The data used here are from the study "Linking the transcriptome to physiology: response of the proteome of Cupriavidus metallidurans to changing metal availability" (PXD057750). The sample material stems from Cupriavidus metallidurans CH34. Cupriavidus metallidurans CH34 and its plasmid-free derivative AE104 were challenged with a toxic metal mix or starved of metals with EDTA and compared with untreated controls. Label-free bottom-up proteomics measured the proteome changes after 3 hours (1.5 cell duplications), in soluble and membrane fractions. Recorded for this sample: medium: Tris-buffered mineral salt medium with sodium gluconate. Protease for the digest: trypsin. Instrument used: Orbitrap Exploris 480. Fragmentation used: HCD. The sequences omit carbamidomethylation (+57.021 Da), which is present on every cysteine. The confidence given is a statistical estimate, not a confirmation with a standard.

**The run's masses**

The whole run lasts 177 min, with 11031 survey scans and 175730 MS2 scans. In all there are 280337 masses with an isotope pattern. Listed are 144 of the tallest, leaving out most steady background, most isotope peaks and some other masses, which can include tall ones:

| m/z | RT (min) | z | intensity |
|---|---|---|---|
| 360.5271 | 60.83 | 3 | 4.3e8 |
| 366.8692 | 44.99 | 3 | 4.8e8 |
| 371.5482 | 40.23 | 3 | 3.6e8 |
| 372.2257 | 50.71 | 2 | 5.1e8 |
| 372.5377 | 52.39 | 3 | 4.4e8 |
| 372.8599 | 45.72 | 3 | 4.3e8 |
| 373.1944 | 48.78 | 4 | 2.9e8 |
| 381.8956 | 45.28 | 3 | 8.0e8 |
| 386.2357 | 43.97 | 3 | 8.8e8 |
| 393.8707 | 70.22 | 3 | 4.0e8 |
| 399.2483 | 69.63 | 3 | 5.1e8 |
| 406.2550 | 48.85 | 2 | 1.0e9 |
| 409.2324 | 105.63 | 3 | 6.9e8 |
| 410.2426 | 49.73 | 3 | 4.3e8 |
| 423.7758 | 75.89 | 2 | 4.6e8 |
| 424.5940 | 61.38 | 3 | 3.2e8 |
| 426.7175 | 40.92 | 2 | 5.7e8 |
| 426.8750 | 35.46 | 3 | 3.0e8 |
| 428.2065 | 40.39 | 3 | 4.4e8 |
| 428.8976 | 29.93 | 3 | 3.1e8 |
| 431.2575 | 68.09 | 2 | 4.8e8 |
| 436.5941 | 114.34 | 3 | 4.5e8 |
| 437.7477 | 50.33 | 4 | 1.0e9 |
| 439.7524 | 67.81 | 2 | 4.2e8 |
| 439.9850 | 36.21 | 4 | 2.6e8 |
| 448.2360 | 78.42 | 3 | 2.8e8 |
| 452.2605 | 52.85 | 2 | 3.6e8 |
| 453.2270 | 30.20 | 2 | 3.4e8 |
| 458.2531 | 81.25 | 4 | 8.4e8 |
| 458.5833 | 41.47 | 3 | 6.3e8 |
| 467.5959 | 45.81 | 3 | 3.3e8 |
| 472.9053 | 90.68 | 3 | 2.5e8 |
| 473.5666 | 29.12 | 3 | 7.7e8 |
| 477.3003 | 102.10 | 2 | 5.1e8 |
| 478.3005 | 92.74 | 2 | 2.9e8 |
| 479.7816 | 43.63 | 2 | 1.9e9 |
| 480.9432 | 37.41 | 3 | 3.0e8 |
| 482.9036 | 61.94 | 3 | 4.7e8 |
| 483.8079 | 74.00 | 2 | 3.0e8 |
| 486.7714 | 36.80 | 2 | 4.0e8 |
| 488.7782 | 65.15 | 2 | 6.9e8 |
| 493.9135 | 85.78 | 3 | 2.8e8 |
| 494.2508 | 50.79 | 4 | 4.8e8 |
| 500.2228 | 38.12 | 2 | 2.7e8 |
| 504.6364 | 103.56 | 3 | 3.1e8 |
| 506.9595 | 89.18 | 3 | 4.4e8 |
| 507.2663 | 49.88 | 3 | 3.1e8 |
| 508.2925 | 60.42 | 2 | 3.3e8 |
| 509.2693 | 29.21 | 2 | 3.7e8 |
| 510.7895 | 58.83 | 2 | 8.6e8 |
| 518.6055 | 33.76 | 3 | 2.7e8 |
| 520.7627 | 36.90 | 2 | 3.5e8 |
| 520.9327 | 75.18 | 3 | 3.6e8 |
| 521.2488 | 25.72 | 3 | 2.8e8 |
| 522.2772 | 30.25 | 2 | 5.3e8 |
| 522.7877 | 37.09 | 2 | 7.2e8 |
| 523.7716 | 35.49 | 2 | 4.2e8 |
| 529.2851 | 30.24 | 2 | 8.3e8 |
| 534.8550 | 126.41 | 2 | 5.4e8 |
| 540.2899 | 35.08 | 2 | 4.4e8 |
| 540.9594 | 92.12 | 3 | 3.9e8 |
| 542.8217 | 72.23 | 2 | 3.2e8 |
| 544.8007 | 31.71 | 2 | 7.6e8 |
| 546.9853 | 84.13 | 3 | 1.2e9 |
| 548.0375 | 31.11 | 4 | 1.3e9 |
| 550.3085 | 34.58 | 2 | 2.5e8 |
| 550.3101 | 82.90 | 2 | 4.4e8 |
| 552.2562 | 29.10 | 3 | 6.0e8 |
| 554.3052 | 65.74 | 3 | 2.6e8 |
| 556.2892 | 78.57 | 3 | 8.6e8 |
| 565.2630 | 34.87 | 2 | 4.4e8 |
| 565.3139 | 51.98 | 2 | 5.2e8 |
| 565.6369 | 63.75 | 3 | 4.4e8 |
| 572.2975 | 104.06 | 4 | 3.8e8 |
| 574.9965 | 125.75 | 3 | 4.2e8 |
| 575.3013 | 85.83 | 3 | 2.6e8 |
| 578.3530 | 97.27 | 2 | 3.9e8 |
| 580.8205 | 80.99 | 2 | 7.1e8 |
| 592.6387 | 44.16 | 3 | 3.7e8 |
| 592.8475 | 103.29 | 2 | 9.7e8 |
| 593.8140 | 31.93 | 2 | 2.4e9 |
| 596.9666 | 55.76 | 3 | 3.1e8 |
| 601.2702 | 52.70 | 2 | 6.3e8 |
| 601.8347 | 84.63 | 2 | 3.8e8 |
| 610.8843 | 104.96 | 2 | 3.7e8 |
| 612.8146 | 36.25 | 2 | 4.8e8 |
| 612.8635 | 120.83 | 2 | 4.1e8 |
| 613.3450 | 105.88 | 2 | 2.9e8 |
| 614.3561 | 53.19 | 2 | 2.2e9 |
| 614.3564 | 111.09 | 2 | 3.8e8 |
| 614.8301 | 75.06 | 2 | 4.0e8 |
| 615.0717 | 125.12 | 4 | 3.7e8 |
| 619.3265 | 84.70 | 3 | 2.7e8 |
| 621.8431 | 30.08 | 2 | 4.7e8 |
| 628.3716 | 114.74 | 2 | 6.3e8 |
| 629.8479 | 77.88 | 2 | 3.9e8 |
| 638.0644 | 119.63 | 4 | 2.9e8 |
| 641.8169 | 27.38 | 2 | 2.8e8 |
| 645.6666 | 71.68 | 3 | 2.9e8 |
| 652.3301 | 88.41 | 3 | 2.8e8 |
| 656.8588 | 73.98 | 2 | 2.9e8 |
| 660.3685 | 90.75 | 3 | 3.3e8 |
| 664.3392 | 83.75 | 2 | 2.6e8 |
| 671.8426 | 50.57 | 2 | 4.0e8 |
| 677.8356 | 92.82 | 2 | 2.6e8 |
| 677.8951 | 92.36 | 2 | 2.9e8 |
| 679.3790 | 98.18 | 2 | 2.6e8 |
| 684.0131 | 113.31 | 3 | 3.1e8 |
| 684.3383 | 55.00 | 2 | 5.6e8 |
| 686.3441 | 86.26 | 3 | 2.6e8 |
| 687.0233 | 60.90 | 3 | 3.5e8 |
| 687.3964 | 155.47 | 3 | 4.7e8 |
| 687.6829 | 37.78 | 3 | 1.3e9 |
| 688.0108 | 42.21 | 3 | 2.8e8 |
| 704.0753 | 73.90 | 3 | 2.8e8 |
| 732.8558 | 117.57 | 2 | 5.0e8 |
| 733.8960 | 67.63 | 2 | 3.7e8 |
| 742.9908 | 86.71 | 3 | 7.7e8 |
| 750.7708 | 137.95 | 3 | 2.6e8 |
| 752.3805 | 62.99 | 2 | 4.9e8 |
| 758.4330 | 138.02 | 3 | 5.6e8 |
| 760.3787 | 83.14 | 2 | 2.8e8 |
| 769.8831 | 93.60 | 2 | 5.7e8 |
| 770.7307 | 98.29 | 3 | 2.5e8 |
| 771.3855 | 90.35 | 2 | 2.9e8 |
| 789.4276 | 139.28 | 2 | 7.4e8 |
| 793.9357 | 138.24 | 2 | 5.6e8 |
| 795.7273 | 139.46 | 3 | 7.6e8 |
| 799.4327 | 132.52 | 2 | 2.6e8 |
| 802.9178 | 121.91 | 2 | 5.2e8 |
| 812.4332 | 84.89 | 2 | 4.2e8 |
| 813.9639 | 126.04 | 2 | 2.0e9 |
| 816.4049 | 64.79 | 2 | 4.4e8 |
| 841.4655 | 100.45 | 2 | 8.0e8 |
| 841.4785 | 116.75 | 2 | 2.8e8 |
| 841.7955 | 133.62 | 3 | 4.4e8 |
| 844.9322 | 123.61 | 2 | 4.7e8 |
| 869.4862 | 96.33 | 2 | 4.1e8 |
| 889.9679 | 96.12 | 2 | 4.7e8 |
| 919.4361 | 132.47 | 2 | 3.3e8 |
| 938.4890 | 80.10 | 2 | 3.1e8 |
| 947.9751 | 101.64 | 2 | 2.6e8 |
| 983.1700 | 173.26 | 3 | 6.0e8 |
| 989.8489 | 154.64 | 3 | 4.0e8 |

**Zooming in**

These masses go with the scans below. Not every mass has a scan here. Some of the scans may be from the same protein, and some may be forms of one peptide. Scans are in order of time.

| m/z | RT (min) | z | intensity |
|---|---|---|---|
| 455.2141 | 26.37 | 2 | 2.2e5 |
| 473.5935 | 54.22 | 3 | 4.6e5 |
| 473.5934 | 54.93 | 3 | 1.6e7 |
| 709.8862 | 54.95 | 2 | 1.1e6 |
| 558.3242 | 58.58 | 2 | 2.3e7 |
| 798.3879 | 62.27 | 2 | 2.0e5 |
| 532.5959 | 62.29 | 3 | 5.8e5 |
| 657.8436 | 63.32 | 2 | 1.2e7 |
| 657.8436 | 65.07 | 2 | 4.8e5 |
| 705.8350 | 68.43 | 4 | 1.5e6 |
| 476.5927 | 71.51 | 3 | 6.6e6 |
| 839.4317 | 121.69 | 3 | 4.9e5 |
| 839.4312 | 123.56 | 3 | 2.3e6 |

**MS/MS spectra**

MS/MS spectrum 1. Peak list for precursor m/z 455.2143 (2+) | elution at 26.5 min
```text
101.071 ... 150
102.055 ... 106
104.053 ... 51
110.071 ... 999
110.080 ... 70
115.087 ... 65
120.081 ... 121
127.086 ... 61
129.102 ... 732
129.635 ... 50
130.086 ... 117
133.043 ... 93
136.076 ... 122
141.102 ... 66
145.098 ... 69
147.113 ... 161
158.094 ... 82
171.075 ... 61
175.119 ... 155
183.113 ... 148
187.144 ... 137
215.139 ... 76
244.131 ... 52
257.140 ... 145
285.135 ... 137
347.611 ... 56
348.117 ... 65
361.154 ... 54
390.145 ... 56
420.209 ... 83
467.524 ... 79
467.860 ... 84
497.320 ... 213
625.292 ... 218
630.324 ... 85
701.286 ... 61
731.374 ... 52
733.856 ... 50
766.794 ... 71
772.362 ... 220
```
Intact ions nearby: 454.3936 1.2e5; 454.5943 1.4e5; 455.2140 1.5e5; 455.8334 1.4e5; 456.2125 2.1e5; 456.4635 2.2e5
Best hit: HFSEFSR
P(correct): 30%
Next best: anything else (70%)
Peak annotations: y1 175.119, y5 625.292, y6 772.362, b2 285.135, y1-17 158.094, a2 257.140, imm. E 102.055, imm. H 110.071, imm. F 120.081

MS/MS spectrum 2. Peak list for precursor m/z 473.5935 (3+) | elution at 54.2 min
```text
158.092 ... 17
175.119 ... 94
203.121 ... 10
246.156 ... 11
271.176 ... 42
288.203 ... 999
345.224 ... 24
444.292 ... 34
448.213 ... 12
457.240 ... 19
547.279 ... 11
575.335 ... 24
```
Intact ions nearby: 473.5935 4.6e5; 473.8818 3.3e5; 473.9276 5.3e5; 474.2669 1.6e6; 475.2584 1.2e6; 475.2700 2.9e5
Best hit: LDKETSGLMVVAR
P(correct): 90%
Peak annotations: y1 175.119, y2 246.156, y3 345.224, y4 444.292, y5 575.335, y1-17 158.092

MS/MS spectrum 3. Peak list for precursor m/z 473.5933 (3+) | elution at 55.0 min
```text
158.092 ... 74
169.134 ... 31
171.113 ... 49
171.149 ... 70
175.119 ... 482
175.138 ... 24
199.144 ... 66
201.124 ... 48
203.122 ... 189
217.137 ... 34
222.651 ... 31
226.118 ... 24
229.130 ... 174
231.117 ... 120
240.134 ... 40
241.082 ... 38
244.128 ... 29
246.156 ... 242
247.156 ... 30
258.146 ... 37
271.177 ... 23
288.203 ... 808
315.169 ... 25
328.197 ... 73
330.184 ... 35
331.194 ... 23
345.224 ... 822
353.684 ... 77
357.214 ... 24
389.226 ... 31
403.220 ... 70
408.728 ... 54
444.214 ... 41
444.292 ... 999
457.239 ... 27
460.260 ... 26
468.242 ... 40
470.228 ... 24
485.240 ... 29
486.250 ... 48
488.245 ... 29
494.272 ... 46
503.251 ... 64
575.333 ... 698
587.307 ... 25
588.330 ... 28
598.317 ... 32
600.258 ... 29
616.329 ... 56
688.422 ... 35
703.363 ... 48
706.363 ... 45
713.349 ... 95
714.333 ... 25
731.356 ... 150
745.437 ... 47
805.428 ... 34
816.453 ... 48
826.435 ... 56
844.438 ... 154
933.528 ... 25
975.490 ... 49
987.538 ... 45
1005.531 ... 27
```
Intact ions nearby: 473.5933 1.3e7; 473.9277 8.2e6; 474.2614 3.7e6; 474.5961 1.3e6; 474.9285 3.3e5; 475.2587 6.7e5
The same precursor as scan 2. Shared peaks include scan 2's y1, y2, y3, y4 and y5.
Best hit: LDKETSGLMVVAR
P(correct): 99%
Peak annotations: y1 175.119, y2 246.156, y3 345.224, y4 444.292, y4^2 222.651, y5 575.333, y6 688.422, y7 745.437, y9 933.528, b3 357.214, b4 486.250, b5 587.307, b7 731.356, b8 844.438, b9 975.490, b9^2 488.245, y1-17 158.092, y2-17 229.130, y3-17 328.197, b4-18 468.242, b7-18 713.349, b7-17 714.333, b8-18 826.435, a2 201.124, a7 703.363, GL internal 171.113, VV-28 internal 171.149, VV internal 199.144, MV-28 internal 203.122, MV internal 231.117, KE-18 internal 240.134, DK internal 244.128, KE internal 258.146, MVV internal 330.184

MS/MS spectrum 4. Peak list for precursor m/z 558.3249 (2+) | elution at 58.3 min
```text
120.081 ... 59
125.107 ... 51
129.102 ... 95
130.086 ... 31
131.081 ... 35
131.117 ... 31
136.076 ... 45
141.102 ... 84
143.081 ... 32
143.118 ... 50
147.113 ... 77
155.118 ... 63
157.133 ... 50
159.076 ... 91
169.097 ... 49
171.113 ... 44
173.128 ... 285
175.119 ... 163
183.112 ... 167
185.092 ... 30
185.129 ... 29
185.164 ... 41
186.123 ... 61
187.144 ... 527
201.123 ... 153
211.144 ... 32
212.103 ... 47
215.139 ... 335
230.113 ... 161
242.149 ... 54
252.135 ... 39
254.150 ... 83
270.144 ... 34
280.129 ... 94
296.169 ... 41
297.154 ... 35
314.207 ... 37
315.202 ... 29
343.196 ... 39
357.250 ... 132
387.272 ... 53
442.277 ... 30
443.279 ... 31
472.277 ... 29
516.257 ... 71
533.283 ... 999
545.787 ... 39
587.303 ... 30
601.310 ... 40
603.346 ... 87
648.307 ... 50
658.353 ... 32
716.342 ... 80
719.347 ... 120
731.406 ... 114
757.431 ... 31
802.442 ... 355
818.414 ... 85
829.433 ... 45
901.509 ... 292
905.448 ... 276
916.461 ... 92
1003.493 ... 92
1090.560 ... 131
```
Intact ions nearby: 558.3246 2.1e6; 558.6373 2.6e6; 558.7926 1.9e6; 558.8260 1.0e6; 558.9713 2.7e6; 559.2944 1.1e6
Best hit: TLVAQTDLVR
P(correct): 99%
Peak annotations: y1 175.119, y3 387.272, y5 603.346, y6 731.406, y7 802.442, y8 901.509, b2 215.139, b3 314.207, a2 187.144
Probably co-isolated: LSSLEDDPLK/2 at m/z 558.79, with y1 147.113, b2 201.123, y3 357.250, y4 472.277, y5 587.303, y6 716.342, y7 829.433, y8 916.461, y9 1003.493

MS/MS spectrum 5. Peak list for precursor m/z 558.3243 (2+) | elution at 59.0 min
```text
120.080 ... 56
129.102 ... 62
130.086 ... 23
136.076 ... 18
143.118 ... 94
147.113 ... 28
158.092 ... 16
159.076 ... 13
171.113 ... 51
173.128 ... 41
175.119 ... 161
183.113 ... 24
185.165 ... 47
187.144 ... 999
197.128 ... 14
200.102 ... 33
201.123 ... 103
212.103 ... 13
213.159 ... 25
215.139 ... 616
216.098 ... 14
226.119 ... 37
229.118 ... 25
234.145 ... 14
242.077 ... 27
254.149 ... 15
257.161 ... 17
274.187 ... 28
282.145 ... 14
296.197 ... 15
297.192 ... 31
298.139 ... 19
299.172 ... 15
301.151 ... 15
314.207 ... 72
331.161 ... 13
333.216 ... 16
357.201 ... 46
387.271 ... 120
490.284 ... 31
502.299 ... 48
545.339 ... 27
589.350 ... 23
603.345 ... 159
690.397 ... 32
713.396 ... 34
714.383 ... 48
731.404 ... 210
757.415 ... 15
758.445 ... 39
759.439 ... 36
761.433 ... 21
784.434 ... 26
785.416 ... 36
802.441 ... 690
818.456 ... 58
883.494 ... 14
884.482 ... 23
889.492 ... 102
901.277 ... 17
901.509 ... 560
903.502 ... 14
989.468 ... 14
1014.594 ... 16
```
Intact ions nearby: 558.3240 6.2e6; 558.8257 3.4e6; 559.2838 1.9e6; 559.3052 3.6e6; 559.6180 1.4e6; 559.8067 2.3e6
Same precursor as scan 4. Shared peaks include that scan's b2, b3, y1, y3, y5, y6, y7 and y8.
Best hit: TLVAQTDLVR
P(correct): 99%
Peak annotations: y1 175.119, y2 274.187, y3 387.271, y4 502.299, y5 603.345, y6 731.404, y7 802.441, y8 901.509, y9 1014.594, b2 215.139, b3 314.207, y1-17 158.092, y2-17 257.161, y6-18 713.396, y6-17 714.383, y6-18^2 357.201, y7-18 784.434, y7-17 785.416, y8-18 883.494, y8-17 884.482, b2-18 197.128, b3-18 296.197, a2 187.144, VA-28 internal 143.118, VA internal 171.113, LV-28 internal 185.165, AQ internal 200.102, LV internal 213.159, VAQ internal 299.172, AQT internal 301.151
Probably co-isolated: EVAGATVAMIR/2 at m/z 559.31, with b2 229.118, y5 589.350, y6 690.397, y7 761.433, y8 818.456, y9 889.492

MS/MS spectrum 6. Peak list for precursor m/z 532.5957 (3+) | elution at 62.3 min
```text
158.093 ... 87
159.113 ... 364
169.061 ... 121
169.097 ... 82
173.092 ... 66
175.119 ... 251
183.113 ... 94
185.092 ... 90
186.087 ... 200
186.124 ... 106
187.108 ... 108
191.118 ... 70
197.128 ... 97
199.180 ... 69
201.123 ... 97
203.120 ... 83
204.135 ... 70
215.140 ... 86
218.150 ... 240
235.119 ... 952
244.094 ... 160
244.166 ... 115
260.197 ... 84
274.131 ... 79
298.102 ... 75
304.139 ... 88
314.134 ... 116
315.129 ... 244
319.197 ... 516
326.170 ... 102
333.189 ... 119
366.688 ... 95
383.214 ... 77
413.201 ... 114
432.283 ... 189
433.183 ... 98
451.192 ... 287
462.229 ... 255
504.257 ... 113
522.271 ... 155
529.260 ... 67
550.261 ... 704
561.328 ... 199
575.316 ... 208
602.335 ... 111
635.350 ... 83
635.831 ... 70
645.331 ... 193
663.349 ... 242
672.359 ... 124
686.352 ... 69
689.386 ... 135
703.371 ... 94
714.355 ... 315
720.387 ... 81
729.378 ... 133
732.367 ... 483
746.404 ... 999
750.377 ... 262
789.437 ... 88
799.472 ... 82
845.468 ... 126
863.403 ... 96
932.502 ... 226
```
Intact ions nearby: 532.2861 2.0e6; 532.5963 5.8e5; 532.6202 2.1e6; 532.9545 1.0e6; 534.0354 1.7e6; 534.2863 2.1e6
Best hit: GKVSMVMCQLETGR
P(correct): 90%
Peak annotations: y1 175.119, y3 333.189, y4 462.229, y5 575.316, y6 703.371, y7 863.403, b2 186.124, b6 602.335, y1-17 158.093, y6-17 686.352, b2-17 169.097
Probably co-isolated: HPSEVLSVGQEITAK/3 at m/z 532.29, with y2 218.150, b2 235.119, y3 319.197, y4 432.283, b4 451.192, b5 550.261, y5 561.328, b6 663.349, y6 689.386, y7 746.404, b7 750.377, y8 845.468, y9 932.502

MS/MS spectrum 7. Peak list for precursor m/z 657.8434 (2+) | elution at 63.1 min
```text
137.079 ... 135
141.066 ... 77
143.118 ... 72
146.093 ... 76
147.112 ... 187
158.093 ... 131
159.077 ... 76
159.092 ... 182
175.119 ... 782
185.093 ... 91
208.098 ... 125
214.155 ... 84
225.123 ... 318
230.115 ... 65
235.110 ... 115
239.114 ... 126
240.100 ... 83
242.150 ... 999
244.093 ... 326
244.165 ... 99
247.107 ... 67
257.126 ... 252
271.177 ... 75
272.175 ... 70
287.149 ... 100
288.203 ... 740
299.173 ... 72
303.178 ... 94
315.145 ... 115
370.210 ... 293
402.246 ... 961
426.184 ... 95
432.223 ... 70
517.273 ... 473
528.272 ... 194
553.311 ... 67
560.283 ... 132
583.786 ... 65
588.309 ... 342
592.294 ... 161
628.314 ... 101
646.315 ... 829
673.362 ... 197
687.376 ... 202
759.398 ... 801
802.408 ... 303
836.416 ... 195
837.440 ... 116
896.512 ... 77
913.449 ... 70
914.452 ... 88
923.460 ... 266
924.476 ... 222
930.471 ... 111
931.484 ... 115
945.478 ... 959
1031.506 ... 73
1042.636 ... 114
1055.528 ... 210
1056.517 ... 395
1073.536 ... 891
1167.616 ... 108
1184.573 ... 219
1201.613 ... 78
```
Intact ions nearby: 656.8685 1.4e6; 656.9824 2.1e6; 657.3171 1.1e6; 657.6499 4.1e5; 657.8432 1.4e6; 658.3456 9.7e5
Best hit: IQQWIEDGAVR
P(correct): 99%
Peak annotations: y1 175.119, y4 402.246, y5 517.273, y6 646.315, y7 759.398, y8 945.478, y9 1073.536, b2 242.150, b3 370.210, b7 913.449, y1-17 158.093, y6-17^2 315.145, y9-18 1055.528, y9-17 1056.517, y9-18^2 528.272, y10-17 1184.573, y10-18^2 592.294, b2-17 225.123, a2 214.155, QQ internal 257.126, imm. W 159.092
Probably co-isolated: AGDFSYLQEAGR/2 at m/z 657.31, with b3 244.093, y3 303.178, y4 432.223, y6 673.362, y8 923.460

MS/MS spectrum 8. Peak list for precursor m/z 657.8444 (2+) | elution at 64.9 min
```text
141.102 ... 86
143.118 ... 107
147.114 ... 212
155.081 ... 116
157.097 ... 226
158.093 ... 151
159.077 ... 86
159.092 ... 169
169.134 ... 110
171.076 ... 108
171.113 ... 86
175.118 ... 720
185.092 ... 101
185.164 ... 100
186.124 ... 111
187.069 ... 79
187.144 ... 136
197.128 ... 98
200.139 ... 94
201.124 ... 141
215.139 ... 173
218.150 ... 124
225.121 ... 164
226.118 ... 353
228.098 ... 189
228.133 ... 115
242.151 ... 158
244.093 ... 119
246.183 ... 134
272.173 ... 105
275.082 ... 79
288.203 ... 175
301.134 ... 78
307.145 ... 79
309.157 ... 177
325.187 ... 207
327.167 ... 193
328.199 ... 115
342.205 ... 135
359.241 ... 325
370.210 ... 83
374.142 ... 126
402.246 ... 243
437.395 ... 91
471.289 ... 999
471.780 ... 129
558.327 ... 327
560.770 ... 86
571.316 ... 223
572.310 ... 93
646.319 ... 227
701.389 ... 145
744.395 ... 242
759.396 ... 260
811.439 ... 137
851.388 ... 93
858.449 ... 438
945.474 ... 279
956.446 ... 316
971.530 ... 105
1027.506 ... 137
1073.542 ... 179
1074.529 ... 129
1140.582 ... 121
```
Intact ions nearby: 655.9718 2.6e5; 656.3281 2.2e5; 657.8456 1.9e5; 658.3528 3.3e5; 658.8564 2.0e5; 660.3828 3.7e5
The same precursor as scan 7, but 2 min later. Shared peaks include scan 7's b2, b3, y1, y4, y6, y7, y8 and y9.
Best hit: IQQWIEDGAVR
P(correct): 99%
Peak annotations: y1 175.118, y4 402.246, y6 646.319, y7 759.396, y8 945.474, y9 1073.542, b2 242.151, b3 370.210, b10 1140.582, y1-17 158.093, y3-17 328.199, b2-17 225.121, GAV internal 228.133, DGA internal 244.093, imm. W 159.092

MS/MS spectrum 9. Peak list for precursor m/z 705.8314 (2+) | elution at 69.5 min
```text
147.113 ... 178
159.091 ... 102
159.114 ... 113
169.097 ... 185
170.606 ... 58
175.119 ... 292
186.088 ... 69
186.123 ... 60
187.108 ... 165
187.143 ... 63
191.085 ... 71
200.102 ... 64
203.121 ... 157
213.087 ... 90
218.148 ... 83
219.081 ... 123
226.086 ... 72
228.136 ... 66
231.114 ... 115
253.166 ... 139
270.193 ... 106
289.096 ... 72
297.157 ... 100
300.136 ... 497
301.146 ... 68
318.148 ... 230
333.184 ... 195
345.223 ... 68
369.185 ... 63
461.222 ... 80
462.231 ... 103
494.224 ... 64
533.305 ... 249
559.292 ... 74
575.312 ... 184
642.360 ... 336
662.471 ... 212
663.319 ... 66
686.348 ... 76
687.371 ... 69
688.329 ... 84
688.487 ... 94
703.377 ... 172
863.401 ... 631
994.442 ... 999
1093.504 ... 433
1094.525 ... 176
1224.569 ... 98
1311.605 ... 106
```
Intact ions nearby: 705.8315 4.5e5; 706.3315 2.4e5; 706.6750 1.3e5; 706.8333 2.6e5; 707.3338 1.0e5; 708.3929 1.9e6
Against scan 6, the neutral mass is about 185.12 Da lighter. Shared peaks include that scan's y1, y3, y4, y5, y6 and y7.
Best hit: VSMVMCQLETGR
P(correct): 99%
Peak annotations: y1 175.119, y3 333.184, y4 462.231, y5 575.312, y6 703.377, y7 863.401, y8 994.442, y9 1093.504, y10 1224.569, y11 1311.605, b2 187.108, b3 318.148, y6-17 686.348, b2-18 169.097, b3-18 300.136, a2 159.114, SM-28 internal 191.085, MV-28 internal 203.121, SM internal 219.081, MV internal 231.114, CQ internal 289.096

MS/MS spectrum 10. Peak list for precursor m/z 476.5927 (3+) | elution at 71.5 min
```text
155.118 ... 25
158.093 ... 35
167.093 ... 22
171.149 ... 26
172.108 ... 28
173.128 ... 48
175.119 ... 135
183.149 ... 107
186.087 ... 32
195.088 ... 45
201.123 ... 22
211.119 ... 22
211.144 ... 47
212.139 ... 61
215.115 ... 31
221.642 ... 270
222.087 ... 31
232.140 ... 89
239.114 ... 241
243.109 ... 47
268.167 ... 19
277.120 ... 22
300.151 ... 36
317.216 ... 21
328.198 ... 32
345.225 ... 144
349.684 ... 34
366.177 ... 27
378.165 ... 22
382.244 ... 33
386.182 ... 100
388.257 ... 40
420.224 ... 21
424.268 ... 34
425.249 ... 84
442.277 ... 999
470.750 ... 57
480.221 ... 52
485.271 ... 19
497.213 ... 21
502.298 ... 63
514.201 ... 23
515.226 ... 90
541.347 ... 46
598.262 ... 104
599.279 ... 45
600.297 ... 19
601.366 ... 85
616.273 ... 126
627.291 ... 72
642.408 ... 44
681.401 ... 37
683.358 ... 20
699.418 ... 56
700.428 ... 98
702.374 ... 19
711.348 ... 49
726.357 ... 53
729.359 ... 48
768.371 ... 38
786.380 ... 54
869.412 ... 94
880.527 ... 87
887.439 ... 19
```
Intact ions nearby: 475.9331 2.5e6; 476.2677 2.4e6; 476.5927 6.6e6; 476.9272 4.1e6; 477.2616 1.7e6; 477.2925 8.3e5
Best hit: THFETLGTVPLGR
P(correct): 99%
Peak annotations: y1 175.119, y2 232.140, y3 345.225, y4 442.277, y4^2 221.642, y5 541.347, y7 699.418, b2 239.114, b3 386.182, b4 515.226, b5 616.273, b6 729.359, b7 786.380, b8 887.439, y1-17 158.093, y2-17 215.115, y3-17 328.198, y4-18 424.268, y4-17 425.249, y7-18 681.401, b4-18 497.213, b5-18 598.262, b6-18 711.348, b7-18 768.371, b8-18 869.412, a2 211.119, TV-28 internal 173.128, PL-28 internal 183.149, TV internal 201.123, PL internal 211.144, PLG internal 268.167, FE internal 277.120, FET internal 378.165
Probably co-isolated: IDHNFVVVNAGLK/3 at m/z 475.93, with y3 317.216, b3 366.177, y4 388.257, b4 480.221, y5 502.298, y6 601.366, b5 627.291, b6 726.357

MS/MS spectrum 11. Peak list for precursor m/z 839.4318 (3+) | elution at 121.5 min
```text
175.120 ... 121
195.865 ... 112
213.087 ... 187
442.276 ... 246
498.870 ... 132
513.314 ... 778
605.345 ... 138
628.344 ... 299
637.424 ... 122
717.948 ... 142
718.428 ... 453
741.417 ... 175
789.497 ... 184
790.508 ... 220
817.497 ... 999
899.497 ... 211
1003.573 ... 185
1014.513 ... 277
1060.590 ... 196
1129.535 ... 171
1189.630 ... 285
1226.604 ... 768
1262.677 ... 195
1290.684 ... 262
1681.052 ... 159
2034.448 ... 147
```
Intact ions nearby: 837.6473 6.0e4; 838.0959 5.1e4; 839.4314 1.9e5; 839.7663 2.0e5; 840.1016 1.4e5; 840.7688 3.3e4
Best hit: RTYLALVWGETPDDGTIDAPIGR
P(correct): 99%
Peak annotations: y1 175.120, y4 442.276, y5 513.314, y6 628.344, y7 741.417, y9 899.497, y10 1014.513, y11 1129.535, y12 1226.604, b5 605.345, b6 718.428, b7 817.497, b8 1003.573, b9 1060.590, b10 1189.630, b11 1290.684, a7 789.497, PD internal 213.087

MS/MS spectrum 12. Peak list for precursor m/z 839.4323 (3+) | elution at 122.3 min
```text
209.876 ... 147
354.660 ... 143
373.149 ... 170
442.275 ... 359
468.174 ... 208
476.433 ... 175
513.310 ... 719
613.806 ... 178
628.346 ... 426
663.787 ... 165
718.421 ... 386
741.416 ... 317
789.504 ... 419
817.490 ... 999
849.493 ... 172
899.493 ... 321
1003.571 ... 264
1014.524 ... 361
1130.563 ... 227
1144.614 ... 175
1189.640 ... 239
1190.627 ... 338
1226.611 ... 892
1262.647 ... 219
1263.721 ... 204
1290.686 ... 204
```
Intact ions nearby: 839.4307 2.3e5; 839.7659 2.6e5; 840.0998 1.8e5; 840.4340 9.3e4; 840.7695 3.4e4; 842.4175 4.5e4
The same precursor as scan 11. Recurring here: that scan's b11, y4, y5, y6, y7, y9, y10 and y12.
Best hit: RTYLALVWGETPDDGTIDAPIGR
P(correct): 99%
Peak annotations: y4 442.275, y5 513.310, y6 628.346, y7 741.416, y9 899.493, y10 1014.524, y12 1226.611, y12^2 613.806, b6 718.421, b7 817.490, b8 1003.571, b10 1189.640, b11 1290.686, WGE internal 373.149

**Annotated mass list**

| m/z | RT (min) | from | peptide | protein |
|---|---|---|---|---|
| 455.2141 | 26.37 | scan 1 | HFSEFSR (only a guess) | rluD, if the peptide is right |
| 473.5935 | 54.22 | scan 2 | LDKETSGLMVVAR | rluD |
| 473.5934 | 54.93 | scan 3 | LDKETSGLMVVAR | rluD |
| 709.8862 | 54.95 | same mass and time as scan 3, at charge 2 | LDKETSGLMVVAR | rluD |
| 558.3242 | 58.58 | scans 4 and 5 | TLVAQTDLVR | rluD |
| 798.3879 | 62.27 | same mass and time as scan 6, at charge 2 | GKVSMVMCQLETGR | rluD |
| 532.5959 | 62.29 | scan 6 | GKVSMVMCQLETGR | rluD |
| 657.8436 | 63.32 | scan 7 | IQQWIEDGAVR | rluD |
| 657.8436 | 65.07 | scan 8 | IQQWIEDGAVR | rluD |
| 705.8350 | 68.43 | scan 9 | VSMVMCQLETGR | rluD |
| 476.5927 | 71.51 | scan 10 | THFETLGTVPLGR | rluD |
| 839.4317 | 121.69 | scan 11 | RTYLALVWGETPDDGTIDAPIGR | rluD |
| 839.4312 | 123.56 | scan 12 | RTYLALVWGETPDDGTIDAPIGR | rluD |

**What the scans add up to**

- Scans 2, 3, 4, 5, 6, 7, 8, 9, 10, 11 and 12: 7 peptides of Ribosomal large subunit pseudouridine synthase D (rluD, Q1LNP0). These scans cover residues 87-97, 189-211, 220-242 and 263-289 of its 403 residues. Scan 1 may belong here too.